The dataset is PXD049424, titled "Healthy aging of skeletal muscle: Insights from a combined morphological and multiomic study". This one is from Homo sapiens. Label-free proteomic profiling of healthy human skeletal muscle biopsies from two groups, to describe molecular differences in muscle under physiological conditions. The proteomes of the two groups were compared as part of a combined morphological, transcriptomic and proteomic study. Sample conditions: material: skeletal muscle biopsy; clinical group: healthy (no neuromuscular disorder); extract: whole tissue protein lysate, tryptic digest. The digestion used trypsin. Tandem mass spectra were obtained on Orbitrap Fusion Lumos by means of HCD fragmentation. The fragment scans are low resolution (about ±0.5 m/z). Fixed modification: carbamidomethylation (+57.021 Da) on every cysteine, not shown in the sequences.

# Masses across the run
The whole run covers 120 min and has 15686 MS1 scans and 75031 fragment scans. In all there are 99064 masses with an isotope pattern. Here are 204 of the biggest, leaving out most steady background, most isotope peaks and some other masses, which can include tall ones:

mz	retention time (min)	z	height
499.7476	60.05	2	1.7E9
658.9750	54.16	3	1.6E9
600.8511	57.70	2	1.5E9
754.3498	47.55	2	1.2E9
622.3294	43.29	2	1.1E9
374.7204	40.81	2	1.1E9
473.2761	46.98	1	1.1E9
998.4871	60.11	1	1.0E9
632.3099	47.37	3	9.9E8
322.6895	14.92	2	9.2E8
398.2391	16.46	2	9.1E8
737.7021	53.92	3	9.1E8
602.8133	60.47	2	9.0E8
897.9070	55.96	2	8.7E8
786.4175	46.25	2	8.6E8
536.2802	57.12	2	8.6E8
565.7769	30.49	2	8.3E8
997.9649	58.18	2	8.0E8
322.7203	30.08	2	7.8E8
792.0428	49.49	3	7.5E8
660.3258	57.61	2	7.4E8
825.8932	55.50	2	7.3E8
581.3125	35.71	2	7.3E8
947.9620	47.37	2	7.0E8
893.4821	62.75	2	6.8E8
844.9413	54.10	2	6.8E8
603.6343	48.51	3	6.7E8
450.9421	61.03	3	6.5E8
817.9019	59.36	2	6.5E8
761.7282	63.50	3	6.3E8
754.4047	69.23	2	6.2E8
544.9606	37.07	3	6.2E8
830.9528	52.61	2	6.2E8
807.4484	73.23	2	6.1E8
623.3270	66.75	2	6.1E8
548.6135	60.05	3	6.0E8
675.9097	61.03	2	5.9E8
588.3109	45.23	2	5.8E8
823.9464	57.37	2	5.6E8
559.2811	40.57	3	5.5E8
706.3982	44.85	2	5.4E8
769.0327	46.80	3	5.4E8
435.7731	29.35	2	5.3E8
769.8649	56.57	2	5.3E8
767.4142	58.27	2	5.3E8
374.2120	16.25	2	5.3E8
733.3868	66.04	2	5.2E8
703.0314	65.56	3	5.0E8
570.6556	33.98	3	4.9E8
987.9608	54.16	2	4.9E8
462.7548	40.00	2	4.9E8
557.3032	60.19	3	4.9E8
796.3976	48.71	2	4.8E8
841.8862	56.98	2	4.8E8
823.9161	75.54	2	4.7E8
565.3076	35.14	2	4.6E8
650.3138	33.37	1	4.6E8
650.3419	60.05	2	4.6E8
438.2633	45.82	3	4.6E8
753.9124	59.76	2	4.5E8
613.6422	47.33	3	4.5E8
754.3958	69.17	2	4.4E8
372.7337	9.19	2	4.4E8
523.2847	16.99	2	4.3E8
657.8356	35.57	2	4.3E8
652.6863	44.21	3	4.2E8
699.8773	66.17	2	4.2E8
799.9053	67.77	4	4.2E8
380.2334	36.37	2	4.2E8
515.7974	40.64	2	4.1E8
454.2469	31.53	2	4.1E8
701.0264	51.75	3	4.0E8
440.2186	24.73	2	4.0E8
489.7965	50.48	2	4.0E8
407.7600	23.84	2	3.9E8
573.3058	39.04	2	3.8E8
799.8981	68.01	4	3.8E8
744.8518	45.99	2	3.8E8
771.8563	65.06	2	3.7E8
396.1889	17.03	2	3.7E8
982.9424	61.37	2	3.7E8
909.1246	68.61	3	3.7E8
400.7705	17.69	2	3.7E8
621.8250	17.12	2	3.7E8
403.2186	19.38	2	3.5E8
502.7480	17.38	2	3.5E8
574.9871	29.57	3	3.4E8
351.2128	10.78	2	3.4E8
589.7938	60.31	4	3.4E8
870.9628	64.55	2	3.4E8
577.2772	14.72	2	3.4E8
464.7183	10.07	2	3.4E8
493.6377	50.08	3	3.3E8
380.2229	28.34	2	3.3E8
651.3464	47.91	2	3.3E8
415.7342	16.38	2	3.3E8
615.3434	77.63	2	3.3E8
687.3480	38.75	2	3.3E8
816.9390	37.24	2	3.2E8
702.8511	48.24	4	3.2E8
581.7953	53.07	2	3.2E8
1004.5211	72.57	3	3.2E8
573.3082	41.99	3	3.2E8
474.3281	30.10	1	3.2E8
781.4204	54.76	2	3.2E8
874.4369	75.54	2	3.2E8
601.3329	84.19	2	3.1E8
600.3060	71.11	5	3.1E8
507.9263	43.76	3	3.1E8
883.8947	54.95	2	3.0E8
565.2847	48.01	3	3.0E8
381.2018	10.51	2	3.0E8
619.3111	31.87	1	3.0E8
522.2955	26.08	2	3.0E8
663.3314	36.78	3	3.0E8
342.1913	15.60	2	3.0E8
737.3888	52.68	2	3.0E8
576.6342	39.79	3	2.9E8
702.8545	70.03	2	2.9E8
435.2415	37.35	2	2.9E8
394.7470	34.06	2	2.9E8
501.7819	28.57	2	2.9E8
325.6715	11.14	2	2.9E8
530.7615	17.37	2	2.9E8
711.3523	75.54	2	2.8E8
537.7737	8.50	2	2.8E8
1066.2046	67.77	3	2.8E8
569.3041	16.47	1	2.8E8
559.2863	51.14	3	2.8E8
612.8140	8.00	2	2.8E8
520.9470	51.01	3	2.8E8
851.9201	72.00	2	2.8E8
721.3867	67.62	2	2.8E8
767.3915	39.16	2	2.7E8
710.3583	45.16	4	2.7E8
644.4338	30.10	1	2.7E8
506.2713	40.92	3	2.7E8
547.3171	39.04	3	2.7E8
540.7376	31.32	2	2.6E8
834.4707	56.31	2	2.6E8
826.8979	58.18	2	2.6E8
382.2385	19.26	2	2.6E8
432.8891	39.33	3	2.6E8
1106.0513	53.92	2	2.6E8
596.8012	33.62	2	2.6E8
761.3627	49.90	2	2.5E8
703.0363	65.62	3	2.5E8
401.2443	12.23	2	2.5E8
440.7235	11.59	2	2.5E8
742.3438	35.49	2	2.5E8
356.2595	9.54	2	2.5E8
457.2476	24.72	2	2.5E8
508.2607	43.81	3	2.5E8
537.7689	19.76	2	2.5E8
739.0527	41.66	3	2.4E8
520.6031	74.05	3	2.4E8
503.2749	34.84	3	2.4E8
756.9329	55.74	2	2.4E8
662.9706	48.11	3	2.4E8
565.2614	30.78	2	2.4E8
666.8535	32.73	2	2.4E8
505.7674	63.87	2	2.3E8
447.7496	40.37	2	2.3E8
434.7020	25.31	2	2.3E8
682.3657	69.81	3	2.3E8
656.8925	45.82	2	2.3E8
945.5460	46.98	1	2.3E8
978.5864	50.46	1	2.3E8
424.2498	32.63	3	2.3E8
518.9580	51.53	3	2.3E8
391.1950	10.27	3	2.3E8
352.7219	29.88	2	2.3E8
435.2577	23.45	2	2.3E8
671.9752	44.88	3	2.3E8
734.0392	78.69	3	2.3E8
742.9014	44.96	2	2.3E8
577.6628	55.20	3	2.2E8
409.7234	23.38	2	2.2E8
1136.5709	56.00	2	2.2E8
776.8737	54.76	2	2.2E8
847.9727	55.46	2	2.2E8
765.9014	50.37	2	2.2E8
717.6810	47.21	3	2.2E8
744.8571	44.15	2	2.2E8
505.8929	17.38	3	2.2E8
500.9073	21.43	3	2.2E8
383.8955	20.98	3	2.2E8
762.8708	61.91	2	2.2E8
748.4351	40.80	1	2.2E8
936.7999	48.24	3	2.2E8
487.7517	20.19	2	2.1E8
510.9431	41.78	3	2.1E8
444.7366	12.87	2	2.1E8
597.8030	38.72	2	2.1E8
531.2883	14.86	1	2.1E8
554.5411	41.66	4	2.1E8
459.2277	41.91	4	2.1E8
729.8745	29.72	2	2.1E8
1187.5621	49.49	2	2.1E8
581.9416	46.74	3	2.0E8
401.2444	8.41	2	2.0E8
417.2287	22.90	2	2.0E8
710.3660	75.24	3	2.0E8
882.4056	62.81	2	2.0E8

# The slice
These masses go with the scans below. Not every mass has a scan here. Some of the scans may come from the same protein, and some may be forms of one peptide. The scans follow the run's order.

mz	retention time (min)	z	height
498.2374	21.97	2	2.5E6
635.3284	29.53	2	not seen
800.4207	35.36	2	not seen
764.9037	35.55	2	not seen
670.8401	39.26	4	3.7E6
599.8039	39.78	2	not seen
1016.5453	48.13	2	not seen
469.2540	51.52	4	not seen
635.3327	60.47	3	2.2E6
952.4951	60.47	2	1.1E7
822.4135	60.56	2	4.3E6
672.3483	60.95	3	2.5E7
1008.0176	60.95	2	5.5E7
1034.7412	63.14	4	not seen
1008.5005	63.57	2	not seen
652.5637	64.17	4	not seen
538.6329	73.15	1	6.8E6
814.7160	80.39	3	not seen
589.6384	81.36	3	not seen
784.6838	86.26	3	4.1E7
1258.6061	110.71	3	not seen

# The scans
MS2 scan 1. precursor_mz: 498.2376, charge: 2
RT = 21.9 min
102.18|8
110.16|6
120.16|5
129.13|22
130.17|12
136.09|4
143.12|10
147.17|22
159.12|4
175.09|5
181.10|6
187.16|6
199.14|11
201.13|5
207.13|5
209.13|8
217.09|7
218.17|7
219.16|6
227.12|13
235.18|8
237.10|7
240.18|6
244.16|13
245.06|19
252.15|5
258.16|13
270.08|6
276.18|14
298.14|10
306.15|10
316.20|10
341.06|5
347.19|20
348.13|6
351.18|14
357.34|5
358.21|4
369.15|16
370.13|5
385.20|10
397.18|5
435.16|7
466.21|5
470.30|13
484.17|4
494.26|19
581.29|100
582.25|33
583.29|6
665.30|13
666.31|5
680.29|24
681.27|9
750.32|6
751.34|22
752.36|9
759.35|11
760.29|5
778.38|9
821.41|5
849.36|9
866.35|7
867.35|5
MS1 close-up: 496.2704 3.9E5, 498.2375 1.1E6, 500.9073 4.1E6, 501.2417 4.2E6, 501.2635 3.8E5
Best match: EDAVSFAEK (confidence 99%)
From: NADH dehydrogenase [ubiquinone] iron-sulfur protein 4, mitochondrial (NDUFS4, O43181)
Identified fragments:
- y1, 147.17
- y2, 276.18
- y3, 347.19
- y4, 494.26
- y5, 581.29
- y6, 680.29
- y7, 751.34
- y8, 866.35
- b2, 245.06
- b3, 316.20
- b8, 849.36
- y1-H2O, 129.13
- y2-H2O, 258.16
- b2-H2O, 227.12
- b3-H2O, 298.14
- b4-H2O, 397.18
- b5-H2O, 484.17
- a1, 102.18
- a2, 217.09
- a8, 821.41
- imm. F, 120.16
- y5 iso1, 582.25
- y6 iso1, 681.27
- y7 iso1, 752.36
- y8 iso1, 867.35

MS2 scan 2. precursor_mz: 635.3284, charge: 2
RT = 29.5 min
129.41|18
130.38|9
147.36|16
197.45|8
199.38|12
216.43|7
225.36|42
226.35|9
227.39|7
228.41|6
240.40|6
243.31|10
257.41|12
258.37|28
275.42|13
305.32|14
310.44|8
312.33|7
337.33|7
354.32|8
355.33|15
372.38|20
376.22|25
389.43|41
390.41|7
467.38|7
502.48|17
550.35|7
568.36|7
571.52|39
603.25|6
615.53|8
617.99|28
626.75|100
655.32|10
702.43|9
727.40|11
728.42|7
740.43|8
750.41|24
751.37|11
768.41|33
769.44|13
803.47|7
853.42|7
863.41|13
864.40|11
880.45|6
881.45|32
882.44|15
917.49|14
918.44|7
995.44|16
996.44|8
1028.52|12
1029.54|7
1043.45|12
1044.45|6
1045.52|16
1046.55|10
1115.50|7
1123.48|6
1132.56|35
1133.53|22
Best match: HSQNTSLINQK (confidence 99%)
From: Myosin-7 (MYH7, P12883) (or a close relative)
Identified fragments:
- y1, 147.36
- y2, 275.42
- y3, 389.43
- y4, 502.48
- y5, 615.53
- y6, 702.43
- y7, 803.47
- y8, 917.49
- y9, 1045.52
- y10, 1132.56
- b2, 225.36
- b4, 467.38
- b5, 568.36
- b6, 655.32
- b7, 768.41
- b8, 881.45
- b9, 995.44
- b10, 1123.48
- y9-NH3, 1028.52
- y10-NH3, 1115.50
- b5-H2O, 550.35
- b7-H2O, 750.41
- b8-H2O, 863.41
- a7, 740.43
- a8, 853.42
- precursor-H2O^2, 626.75
- y3 iso1, 390.41
- b7 iso1, 769.44
- b8 iso1, 882.44
- y8 iso1, 918.44
- b9 iso1, 996.44
- y9-NH3 iso1, 1029.54
- y9 iso1, 1046.55
- y10 iso1, 1133.53

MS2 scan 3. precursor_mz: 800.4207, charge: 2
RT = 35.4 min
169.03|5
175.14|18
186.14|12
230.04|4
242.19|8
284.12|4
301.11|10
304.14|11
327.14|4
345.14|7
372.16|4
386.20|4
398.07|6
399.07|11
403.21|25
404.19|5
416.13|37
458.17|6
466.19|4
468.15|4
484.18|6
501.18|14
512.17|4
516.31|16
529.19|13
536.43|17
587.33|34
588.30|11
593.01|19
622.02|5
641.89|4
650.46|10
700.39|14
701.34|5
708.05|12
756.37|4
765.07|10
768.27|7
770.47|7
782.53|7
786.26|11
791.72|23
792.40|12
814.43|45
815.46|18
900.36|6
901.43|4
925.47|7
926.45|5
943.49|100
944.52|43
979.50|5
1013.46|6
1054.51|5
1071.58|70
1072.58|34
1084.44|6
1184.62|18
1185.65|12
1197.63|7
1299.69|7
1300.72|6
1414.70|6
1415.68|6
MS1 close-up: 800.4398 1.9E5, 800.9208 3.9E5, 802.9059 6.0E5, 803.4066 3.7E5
Best match: ANDDLKENIAIVER (confidence 99%)
From: Myosin-7 (MYH7, P12883) (or a close relative)
Identified fragments:
- y1, 175.14
- y2, 304.14
- y3, 403.21
- y4, 516.31
- y5, 587.33
- y6, 700.39
- y7, 814.43
- y8, 943.49
- y9, 1071.58
- y9^2, 536.43
- y10, 1184.62
- y10^2, 593.01
- y11, 1299.69
- y11^2, 650.46
- y12, 1414.70
- y12^2, 708.05
- y13^2, 765.07
- b2, 186.14
- b3, 301.11
- b4, 416.13
- b5, 529.19
- b7, 786.26
- b8, 900.36
- b9, 1013.46
- b10, 1084.44
- b11, 1197.63
- y3-NH3, 386.20
- y8-H2O, 925.47
- y9-NH3, 1054.51
- b2-NH3, 169.03
- b3-NH3, 284.12
- b4-H2O, 398.07
- b4-NH3, 399.07
- b5-NH3, 512.17
- b7-H2O, 768.27
- a5, 501.18
- precursor-H2O^2, 791.72
- precursor-NH3^2, 792.40
- y3 iso1, 404.19
- y5 iso1, 588.30
- y6 iso1, 701.34
- y7 iso1, 815.46
- b8 iso1, 901.43
- y8 iso1, 944.52
- y9 iso1, 1072.58
- y10 iso1, 1185.65
- y11 iso1, 1300.72
- y12 iso1, 1415.68

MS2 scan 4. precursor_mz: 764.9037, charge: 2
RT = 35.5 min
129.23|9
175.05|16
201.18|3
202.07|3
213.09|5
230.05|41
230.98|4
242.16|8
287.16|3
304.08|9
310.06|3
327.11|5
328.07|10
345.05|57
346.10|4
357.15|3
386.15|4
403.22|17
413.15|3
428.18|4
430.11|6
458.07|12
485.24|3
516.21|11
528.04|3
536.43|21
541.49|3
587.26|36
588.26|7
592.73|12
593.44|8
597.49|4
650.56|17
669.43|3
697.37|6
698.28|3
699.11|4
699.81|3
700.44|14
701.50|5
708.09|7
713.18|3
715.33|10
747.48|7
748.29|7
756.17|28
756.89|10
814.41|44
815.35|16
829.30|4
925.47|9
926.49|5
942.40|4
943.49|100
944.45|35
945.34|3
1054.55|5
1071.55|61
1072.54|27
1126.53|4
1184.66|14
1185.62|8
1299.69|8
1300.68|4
Against scan 3, this peptide measures about 71.03 Da lighter. Recurring here: scan 3's y7, y8, y9, y9^2, y10, y10^2, y11 and y11^2. Moved by the same mass: that scan's b3 to 230.05 (b2 here), b4 to 345.05 (b3 here), b5 to 458.07 (b4 here), b7 to 715.33 (b6 here), b8 to 829.30 (b7 here).
Best match: NDDLKENIAIVER (confidence 99%)
From: Myosin-7 (MYH7, P12883) (or a close relative)
Identified fragments:
- y1, 175.05
- y2, 304.08
- y3, 403.22
- y4, 516.21
- y5, 587.26
- y6, 700.44
- y7, 814.41
- y8, 943.49
- y9, 1071.55
- y9^2, 536.43
- y10, 1184.66
- y10^2, 592.73
- y11, 1299.69
- y11^2, 650.56
- b2, 230.05
- b3, 345.05
- b4, 458.07
- b6, 715.33
- b7, 829.30
- b8, 942.40
- b10, 1126.53
- y2-NH3, 287.16
- y3-NH3, 386.15
- y9-NH3, 1054.55
- b2-NH3, 213.09
- b3-H2O, 327.11
- b3-NH3, 328.07
- b6-H2O, 697.37
- a4, 430.11
- y8-H2O or b8-NH3, 925.47
- precursor-H2O^2, 756.17
- y5 iso1, 588.26
- y6 iso1, 701.50
- y7 iso1, 815.35
- y8 iso1, 944.45
- y9 iso1, 1072.54
- y10 iso1, 1185.62
- y11 iso1, 1300.68

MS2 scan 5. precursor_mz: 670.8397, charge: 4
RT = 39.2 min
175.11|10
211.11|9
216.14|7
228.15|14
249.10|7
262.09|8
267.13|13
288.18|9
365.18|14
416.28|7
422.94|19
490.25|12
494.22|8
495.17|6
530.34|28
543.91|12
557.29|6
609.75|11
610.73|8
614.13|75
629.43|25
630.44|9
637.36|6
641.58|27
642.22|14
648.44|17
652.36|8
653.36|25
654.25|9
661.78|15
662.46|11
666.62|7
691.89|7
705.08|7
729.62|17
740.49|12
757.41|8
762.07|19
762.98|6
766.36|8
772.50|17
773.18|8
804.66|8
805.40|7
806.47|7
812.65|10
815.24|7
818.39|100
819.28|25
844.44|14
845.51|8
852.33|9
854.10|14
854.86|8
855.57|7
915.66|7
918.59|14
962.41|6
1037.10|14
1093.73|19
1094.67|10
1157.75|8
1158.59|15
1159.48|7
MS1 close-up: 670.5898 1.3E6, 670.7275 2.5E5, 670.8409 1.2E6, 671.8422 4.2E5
Best match: VQHELDEAEERADIAESQVNKLR as its M+1 isotope (confidence 90%)
From: Myosin-7 (MYH7, P12883) (or a close relative)
Identified fragments:
- y1, 175.11
- y2, 288.18
- y3, 416.28
- y4, 530.34
- y5, 629.43
- y6, 757.41
- y7, 844.44
- y7^2, 422.94
- y10, 1157.75
- y14^3, 543.91
- y17^3, 653.36
- y18^2, 1037.10
- y18^3, 691.89
- y19^2, 1093.73
- y19^3, 729.62
- y20^3, 772.50
- b2, 228.15
- b3, 365.18
- b4, 494.22
- b13^2, 762.07
- b15^2, 854.10
- b16^2, 918.59
- b17^2, 962.41
- y6-NH3, 740.49
- b2-NH3, 211.11
- b14^2 or y21^3, 818.39
- y5 iso1, 630.44
- y7 iso1, 845.51

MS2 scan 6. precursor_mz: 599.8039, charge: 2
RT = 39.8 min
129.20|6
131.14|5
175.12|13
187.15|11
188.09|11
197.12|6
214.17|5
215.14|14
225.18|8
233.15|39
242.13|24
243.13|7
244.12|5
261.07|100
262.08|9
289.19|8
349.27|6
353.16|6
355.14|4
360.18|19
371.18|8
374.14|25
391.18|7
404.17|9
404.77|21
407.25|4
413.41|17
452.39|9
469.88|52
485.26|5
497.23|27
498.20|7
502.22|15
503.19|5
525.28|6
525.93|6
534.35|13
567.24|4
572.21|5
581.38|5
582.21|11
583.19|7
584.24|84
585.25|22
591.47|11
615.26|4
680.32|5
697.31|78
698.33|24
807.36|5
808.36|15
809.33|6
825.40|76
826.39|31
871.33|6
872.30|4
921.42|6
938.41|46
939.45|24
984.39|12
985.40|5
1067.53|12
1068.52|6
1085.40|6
Best match: MEIQLSHANR (confidence 99%)
From: Myosin-7 (MYH7, P12883) (or a close relative)
Identified fragments:
- y1, 175.12
- y2, 289.19
- y3, 360.18
- y4, 497.23
- y5, 584.24
- y6, 697.31
- y6^2, 349.27
- y7, 825.40
- y7^2, 413.41
- y8, 938.41
- y8^2, 469.88
- y9, 1067.53
- y9^2, 534.35
- b2, 261.07
- b3, 374.14
- b4, 502.22
- b5, 615.26
- y5-NH3, 567.24
- y6-NH3, 680.32
- y7-H2O, 807.36
- y7-NH3, 808.36
- y7-H2O^2, 404.17
- y8-NH3, 921.42
- b4-NH3, 485.26
- a2, 233.15
- y4 iso1, 498.20
- b4 iso1, 503.19
- y5 iso1, 585.25
- y6 iso1, 698.33
- y7-NH3 iso1, 809.33
- y7 iso1, 826.39
- y8 iso1, 939.45
- y9 iso1, 1068.52

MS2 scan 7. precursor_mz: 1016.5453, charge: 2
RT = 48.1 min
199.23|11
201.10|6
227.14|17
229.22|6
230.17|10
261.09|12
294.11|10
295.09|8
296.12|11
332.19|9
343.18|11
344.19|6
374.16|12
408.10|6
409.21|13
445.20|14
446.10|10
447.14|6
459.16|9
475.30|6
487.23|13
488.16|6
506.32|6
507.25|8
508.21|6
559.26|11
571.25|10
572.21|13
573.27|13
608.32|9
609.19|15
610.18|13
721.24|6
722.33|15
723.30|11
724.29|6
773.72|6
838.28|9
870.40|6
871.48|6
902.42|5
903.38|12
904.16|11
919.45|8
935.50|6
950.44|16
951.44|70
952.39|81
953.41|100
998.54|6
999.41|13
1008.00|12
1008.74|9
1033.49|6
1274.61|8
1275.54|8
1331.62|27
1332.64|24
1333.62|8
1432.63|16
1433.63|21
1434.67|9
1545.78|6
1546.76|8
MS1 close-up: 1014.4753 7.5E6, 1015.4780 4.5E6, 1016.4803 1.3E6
Best match: LIMELTGGGQESSGLNLGKK (confidence 99%)
From: Myozenin-1 (MYOZ1, Q9NP98)
Identified fragments:
- y3, 332.19
- y4, 445.20
- y5, 559.26
- y12^2, 609.19
- y13, 1274.61
- y14, 1331.62
- y15, 1432.63
- y16, 1545.78
- b2, 227.14
- b4, 487.23
- y19-H2O^2, 951.44
- a2, 199.23
- a4, 459.16
- y9 or y18^2, 903.38
- y14 iso1, 1332.64

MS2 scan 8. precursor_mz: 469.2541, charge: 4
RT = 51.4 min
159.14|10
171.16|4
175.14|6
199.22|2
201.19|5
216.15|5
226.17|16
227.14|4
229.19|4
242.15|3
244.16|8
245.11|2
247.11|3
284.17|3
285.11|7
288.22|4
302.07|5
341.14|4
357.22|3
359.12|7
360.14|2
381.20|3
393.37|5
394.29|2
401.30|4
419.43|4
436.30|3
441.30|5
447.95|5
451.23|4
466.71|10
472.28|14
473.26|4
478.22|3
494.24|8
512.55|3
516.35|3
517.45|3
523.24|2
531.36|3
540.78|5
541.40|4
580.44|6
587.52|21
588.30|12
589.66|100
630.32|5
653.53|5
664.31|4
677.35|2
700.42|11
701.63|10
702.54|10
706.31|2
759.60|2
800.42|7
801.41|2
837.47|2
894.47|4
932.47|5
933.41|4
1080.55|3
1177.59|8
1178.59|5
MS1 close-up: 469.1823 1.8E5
Best match: LGWDPKPGEGHLDALLR (confidence 99%)
From: Puromycin-sensitive aminopeptidase (NPEPPS, P55786)
Identified fragments:
- y1, 175.14
- y2, 288.22
- y3, 401.30
- y3^2, 201.19
- y4, 472.28
- y6, 700.42
- y7, 837.47
- y8, 894.47
- y8^2, 447.95
- y10, 1080.55
- y10^2, 540.78
- y11, 1177.59
- y11^2, 589.66
- y12^2, 653.53
- y14^2, 759.60
- b2, 171.16
- b3, 357.22
- imm. W, 159.14
- y4 iso1, 473.26
- y11 iso1, 1178.59

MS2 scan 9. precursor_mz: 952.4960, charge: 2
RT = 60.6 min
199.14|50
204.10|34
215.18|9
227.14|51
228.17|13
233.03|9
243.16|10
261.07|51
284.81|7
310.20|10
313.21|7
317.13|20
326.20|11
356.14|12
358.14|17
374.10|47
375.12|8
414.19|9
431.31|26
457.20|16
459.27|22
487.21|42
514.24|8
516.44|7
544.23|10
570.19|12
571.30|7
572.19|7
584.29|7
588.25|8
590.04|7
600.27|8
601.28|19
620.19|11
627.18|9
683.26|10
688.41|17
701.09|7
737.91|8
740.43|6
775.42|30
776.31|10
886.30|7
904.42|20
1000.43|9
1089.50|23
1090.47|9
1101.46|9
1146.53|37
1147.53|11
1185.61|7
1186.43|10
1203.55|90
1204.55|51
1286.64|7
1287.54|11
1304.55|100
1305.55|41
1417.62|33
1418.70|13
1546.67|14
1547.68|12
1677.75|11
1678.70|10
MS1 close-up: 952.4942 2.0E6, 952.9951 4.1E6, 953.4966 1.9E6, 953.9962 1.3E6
Against scan 7, this peptide measures about 128.10 Da lighter. Recurring here: scan 7's b2 and b4. Moved by the same mass: scan 7's y3 to 204.10 (y2 here), y4 to 317.13 (y3 here), y5 to 431.31 (y4 here), y13 to 1146.53 (y12 here), y14 to 1203.55 (y13 here).
Best match: LIMELTGGGQESSGLNLGK (confidence 99%)
From: Myozenin-1 (MYOZ1, Q9NP98)
Identified fragments:
- y2, 204.10
- y3, 317.13
- y4, 431.31
- y5, 544.23
- y6, 601.28
- y7, 688.41
- y8, 775.42
- y9, 904.42
- y11, 1089.50
- y12, 1146.53
- y13, 1203.55
- y14, 1304.55
- y15, 1417.62
- y16, 1546.67
- y17, 1677.75
- b2, 227.14
- b3, 358.14
- b4, 487.21
- b5, 600.27
- b10, 1000.43
- y4-NH3, 414.19
- y6-NH3, 584.29
- y9-H2O, 886.30
- y13-H2O, 1185.61
- y13-NH3, 1186.43
- y14-NH3, 1287.54
- b6-H2O, 683.26
- b7-H2O, 740.43
- a2, 199.14
- a4, 459.27
- a5, 572.19
- y8 iso1, 776.31
- y11 iso1, 1090.47
- y12 iso1, 1147.53
- y13 iso1, 1204.55
- y14 iso1, 1305.55
- y15 iso1, 1418.70
- y16 iso1, 1547.68
- y17 iso1, 1678.70

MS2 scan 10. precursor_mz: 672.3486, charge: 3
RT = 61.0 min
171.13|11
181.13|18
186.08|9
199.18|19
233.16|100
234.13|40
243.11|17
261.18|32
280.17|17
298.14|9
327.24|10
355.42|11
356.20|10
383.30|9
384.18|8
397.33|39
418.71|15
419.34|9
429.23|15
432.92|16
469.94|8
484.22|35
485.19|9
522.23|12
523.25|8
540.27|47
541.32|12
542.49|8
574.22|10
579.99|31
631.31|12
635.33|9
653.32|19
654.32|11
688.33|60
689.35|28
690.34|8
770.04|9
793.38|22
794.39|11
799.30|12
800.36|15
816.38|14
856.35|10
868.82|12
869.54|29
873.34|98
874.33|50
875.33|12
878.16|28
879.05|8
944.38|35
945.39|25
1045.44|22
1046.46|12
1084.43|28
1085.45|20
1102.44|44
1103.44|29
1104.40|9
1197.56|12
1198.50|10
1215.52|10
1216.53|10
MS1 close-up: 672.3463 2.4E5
Best match: FLPTVGGQLGTAGQGFSYSK (confidence 99%)
From: Myozenin-1 (MYOZ1, Q9NP98)
Identified fragments:
- y2, 234.13
- y3, 397.33
- y3^2, 199.18
- y4, 484.22
- y5, 631.31
- y6, 688.33
- y7, 816.38
- y8, 873.34
- y9, 944.38
- y10, 1045.44
- y11, 1102.44
- y12, 1215.52
- y18^2, 878.16
- b2, 261.18
- b8, 800.36
- y7-NH3, 799.30
- y8-NH3, 856.35
- y12-H2O, 1197.56
- y16-H2O^2, 770.04
- b2-H2O, 243.11
- b5-H2O, 540.27
- a2, 233.16
- y4 iso1, 485.19
- b5-H2O iso1, 541.32
- y6 iso1, 689.35
- y8 iso1, 874.33
- y9 iso1, 945.39
- y10 iso1, 1046.46
- y11 iso1, 1103.44
- y12-H2O iso1, 1198.50
- y12 iso1, 1216.53

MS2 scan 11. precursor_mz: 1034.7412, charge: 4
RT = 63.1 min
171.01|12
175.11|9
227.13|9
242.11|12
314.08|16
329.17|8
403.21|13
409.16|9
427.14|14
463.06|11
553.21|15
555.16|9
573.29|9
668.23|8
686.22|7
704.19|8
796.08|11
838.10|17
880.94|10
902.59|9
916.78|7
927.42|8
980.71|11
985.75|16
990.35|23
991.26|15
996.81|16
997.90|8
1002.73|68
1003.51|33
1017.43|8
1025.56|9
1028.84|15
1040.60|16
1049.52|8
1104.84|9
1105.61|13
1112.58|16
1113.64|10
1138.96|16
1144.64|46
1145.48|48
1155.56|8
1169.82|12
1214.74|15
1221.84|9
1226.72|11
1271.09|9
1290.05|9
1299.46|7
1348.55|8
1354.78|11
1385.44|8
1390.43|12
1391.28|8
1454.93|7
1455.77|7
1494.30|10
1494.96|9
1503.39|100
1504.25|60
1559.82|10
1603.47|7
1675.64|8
Best match: AVASEDMPESLPEAEQLLQQHAGIKDEIDGHQDSYQR as its M+1 isotope (confidence 85%); else something unlisted (confidence 15%)
From: Spectrin beta chain, erythrocytic (SPTB, P11277)
Identified fragments:
- y1, 175.11
- y4, 553.21
- y5, 668.23
- y8, 990.35
- y13^2, 796.08
- y15^2, 880.94
- y16^2, 916.78
- y20^2, 1169.82
- y22^2, 1290.05
- y23^2, 1354.78
- y24^2, 1390.43
- y24^3, 927.42
- y25^2, 1454.93
- y26^2, 1503.39
- y26^3, 1002.73
- y27^2, 1559.82
- y28^2, 1603.47
- y30^3, 1144.64
- b2, 171.01
- b3, 242.11
- b4, 329.17
- b6, 573.29
- b7, 704.19
- b10, 1017.43
- y26-H2O^2, 1494.30
- b6-H2O, 555.16
- b7-H2O, 686.22
- y8 iso1, 991.26

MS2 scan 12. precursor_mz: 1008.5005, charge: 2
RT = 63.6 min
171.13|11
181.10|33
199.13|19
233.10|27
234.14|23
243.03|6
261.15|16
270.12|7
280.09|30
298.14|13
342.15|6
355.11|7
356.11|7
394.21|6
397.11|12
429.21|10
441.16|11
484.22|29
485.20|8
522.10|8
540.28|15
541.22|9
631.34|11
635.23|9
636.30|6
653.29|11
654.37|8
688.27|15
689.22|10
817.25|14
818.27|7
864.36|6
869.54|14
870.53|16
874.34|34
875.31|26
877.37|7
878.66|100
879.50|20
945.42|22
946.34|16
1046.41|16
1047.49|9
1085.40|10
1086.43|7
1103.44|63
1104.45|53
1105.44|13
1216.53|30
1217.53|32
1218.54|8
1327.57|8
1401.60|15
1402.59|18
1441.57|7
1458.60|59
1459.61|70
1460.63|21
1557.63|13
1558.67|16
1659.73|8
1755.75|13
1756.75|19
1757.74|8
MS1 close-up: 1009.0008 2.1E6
Compared with scan 10, this peptide measures about 0.96 Da heavier. Recurring here: scan 10's b2, y2, y3, y4, y5 and y6.
Best match: FLPTVGGQLGTAGQ(deam)GFSYSK (confidence 90%)
From: Myozenin-1 (MYOZ1, Q9NP98)
Identified fragments:
- y2, 234.14
- y3, 397.11
- y4, 484.22
- y5, 631.34
- y6, 688.27
- y7, 817.25
- y8, 874.34
- y9, 945.42
- y10, 1046.41
- y11, 1103.44
- y12, 1216.53
- y14, 1401.60
- y15, 1458.60
- y16, 1557.63
- y18, 1755.75
- y18^2, 878.66
- b2, 261.15
- y11-H2O, 1085.40
- y13-NH3, 1327.57
- y15-NH3, 1441.57
- y18-H2O^2, 869.54
- b2-H2O, 243.03
- b4-H2O, 441.16
- b5-H2O, 540.28
- a2, 233.10
- y4 iso1, 485.20
- y7 iso1, 818.27
- y9 iso1, 946.34
- y10 iso1, 1047.49
- y11 iso1, 1104.45

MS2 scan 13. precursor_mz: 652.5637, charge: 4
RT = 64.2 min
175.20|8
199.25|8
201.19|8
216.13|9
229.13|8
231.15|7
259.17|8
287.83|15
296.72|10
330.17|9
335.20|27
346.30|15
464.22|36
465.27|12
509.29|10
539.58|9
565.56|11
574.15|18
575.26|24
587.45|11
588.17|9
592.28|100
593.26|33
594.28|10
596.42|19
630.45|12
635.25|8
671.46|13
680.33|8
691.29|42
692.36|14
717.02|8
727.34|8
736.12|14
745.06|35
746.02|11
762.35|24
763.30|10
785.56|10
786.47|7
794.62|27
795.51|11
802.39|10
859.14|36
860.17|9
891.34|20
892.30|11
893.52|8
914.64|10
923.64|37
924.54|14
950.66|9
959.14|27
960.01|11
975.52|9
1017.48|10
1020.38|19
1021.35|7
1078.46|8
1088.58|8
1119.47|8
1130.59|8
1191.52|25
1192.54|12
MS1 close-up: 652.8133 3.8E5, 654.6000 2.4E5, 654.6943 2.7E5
Best match: KKMDADLSQLQTEVEEAVQECR (confidence 99%)
From: Myosin-7 (MYH7, P12883)
Identified fragments:
- y1, 175.20
- y2, 335.20
- y3, 464.22
- y4, 592.28
- y4^2, 296.72
- y5, 691.29
- y5^2, 346.30
- y6, 762.35
- y7, 891.34
- y8, 1020.38
- y9, 1119.47
- b5^2, 287.83
- b7, 802.39
- b9^2, 509.29
- b10, 1130.59
- b12^2, 680.33
- b13^2, 745.06
- b14^2, 794.62
- b15^2, 859.14
- b16^2, 923.64
- b17^2, 959.14
- b12-H2O^2, 671.46
- b14-H2O^2, 785.56
- b16-H2O^2, 914.64
- a2, 229.13
- b5 or y4-H2O, 574.15
- b9 or y17^2, 1017.48
- y3 iso1, 465.27
- y4 iso1, 593.26
- y5 iso1, 692.36
- y6 iso1, 763.30
- y7 iso1, 892.30
- y8 iso1, 1021.35

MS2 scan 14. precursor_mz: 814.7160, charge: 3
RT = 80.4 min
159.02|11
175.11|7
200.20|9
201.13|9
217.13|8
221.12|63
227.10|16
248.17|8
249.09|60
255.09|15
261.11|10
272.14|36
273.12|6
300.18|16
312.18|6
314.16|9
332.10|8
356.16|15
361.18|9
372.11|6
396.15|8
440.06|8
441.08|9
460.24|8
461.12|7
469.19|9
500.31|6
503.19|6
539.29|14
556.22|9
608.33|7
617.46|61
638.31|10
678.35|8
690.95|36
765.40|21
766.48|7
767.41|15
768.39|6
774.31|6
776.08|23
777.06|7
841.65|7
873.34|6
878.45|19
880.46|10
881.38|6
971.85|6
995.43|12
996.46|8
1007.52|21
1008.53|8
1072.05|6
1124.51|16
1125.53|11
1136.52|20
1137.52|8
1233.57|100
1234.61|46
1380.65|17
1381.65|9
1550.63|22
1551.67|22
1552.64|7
Best match: unidentified

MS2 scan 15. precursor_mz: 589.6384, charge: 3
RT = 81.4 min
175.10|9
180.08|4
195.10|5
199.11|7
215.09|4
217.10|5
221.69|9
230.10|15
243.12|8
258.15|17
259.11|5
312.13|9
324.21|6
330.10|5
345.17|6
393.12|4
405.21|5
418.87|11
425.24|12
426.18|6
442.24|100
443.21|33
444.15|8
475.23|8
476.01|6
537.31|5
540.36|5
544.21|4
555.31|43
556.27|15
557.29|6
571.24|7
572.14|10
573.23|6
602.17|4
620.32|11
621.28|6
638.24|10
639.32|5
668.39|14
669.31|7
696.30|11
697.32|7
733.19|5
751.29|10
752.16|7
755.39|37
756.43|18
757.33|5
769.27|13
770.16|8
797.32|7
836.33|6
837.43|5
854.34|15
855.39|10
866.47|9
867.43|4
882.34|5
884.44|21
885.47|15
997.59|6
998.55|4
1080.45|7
Best match: TQYSSAMLESLLPGIR as its M+1 isotope (confidence 55%); else something unlisted (confidence 45%)
From: Puromycin-sensitive aminopeptidase (NPEPPS, P55786), if the peptide is right
Identified fragments:
- y1, 175.10
- y3, 345.17
- y4, 442.24
- y4^2, 221.69
- y5, 555.31
- y6, 668.39
- y7, 755.39
- y8, 884.44
- y9, 997.59
- b2, 230.10
- b3, 393.12
- b6, 638.24
- b7, 769.27
- b8, 882.34
- y4-NH3, 425.24
- y5-H2O, 537.31
- y8-H2O, 866.47
- b6-H2O, 620.32
- b7-H2O, 751.29
- b10-H2O, 1080.45
- y4 iso1, 443.21
- y5 iso1, 556.27
- b6 iso1, 639.32
- y6 iso1, 669.31
- y7 iso1, 756.43
- b7 iso1, 770.16
- y8 iso1, 885.47
- y9 iso1, 998.55

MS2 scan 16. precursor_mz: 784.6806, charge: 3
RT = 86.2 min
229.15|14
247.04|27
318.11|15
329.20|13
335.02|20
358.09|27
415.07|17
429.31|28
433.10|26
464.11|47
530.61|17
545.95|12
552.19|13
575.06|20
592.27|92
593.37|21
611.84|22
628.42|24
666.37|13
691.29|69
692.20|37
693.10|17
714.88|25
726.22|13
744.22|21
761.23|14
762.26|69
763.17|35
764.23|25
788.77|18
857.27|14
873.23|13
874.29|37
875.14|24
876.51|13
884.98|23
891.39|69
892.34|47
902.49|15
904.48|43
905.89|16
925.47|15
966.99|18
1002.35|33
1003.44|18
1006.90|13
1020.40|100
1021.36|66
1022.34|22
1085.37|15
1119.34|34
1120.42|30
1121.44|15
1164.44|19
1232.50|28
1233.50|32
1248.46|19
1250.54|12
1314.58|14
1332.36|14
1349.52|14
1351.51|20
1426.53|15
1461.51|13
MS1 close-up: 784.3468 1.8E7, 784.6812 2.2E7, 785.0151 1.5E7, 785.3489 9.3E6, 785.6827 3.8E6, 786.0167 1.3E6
Best match: MDADLSQLQ(deam)TEVEEAVQECR (confidence 40%); else MDADLSQLQTEVEEAVQECR as its M+1 isotope (confidence 35%); else MDADLSQ(deam)LQTEVEEAVQECR (confidence 10%); else MDADLSQLQTEVEEAVQ(deam)ECR (confidence 5%)
From: Myosin-7 (MYH7, P12883)
Identified fragments for the first candidate:
- y2, 335.02
- y3, 464.11
- y4, 592.27
- y5, 691.29
- y6, 762.26
- y7, 891.39
- y8, 1020.40
- y9, 1119.34
- y10, 1248.46
- y11, 1349.52
- b2, 247.04
- b3, 318.11
- b4, 433.10
- b7, 761.23
- b8, 874.29
- b11, 1233.50
- b13, 1461.51
- y8-H2O, 1002.35
- b4-H2O, 415.07
- b8-NH3, 857.27
- b12-H2O, 1314.58
- b7-NH3 or y6-H2O, 744.22
- y4 iso1, 593.37
- y5 iso1, 692.20
- y6 iso1, 763.17
- b8 iso1, 875.14
- y7 iso1, 892.34
- y8 iso1, 1021.36
- y9 iso1, 1120.42

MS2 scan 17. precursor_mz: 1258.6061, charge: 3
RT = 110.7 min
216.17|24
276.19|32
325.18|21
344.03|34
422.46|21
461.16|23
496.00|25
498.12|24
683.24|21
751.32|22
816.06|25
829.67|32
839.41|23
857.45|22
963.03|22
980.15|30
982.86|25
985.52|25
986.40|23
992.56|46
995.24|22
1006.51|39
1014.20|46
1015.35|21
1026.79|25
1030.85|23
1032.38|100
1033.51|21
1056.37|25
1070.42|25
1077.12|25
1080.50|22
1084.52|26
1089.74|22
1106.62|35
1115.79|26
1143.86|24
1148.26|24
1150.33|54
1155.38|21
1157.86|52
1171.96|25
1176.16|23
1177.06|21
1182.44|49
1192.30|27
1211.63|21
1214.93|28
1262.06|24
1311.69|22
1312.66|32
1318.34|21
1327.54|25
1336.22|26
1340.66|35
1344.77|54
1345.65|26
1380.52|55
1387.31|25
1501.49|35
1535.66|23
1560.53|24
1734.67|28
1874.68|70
Best match: WEN(deam)PLMGWASTADPLSNMVLTFSTKEDAVSFAEK (confidence 30%); else WENPLMGWASTADPLSNMVLTFSTKEDAVSFAEK as its M+1 isotope (confidence 10%); else something unlisted (confidence 60%)
Either deamidation, or the instrument picked a heavier isotope.
From: NADH dehydrogenase [ubiquinone] iron-sulfur protein 4, mitochondrial (NDUFS4, O43181), if the peptide is right
Identified fragments for the first candidate:
- y2, 276.19
- y7, 751.32
- y12, 1311.69
- y21^2, 1157.86
- y25^2, 1344.77
- y26^2, 1380.52
- y27^3, 982.86
- y28^2, 1501.49
- b3^2, 216.17
- y10-NH3, 1106.62
- b12-H2O, 1327.54

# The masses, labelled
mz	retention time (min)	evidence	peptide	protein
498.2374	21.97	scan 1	EDAVSFAEK	NDUFS4
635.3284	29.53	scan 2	HSQNTSLINQK	MYH7 (or a close relative)
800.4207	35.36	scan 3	ANDDLKENIAIVER	MYH7 (or a close relative)
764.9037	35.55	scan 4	NDDLKENIAIVER	MYH7 (or a close relative)
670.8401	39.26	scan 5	VQHELDEAEERADIAESQVNKLR as its M+1 isotope	MYH7 (or a close relative)
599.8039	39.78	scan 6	MEIQLSHANR	MYH7 (or a close relative)
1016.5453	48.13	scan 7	LIMELTGGGQESSGLNLGKK	MYOZ1
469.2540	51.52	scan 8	LGWDPKPGEGHLDALLR	NPEPPS
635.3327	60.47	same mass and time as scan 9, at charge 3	LIMELTGGGQESSGLNLGK	MYOZ1
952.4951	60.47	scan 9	LIMELTGGGQESSGLNLGK	MYOZ1
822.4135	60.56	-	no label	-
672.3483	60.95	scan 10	FLPTVGGQLGTAGQGFSYSK	MYOZ1
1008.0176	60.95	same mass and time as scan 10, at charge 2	FLPTVGGQLGTAGQGFSYSK	MYOZ1
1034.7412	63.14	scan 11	AVASEDMPESLPEAEQLLQQHAGIKDEIDGHQDSYQR as its M+1 isotope	SPTB
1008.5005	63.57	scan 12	FLPTVGGQLGTAGQ(deam)GFSYSK	MYOZ1
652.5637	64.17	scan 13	KKMDADLSQLQTEVEEAVQECR	MYH7
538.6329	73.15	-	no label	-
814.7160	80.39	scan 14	no label	-
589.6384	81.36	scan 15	TQYSSAMLESLLPGIR as its M+1 isotope (uncertain)	NPEPPS, if the peptide is right
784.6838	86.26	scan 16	MDADLSQLQ(deam)TEVEEAVQECR (modification uncertain)	MYH7
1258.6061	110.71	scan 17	WEN(deam)PLMGWASTADPLSNMVLTFSTKEDAVSFAEK (only a guess)	NDUFS4, if the peptide is right

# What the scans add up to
- Scans 2, 3, 4, 5, 6, 13 and 16: 7 peptides of Myosin-7 (MYH7, P12883). These scans cover residues 1625-1634, 1663-1676, 1717-1749 and 1899-1921 of its 1935 residues. 5 of the peptides could also come from a close relative.
- Scans 7, 9, 10 and 12: 3 peptides of Myozenin-1 (MYOZ1, Q9NP98). These scans cover residues 18-37 and 90-109 of its 299 residues.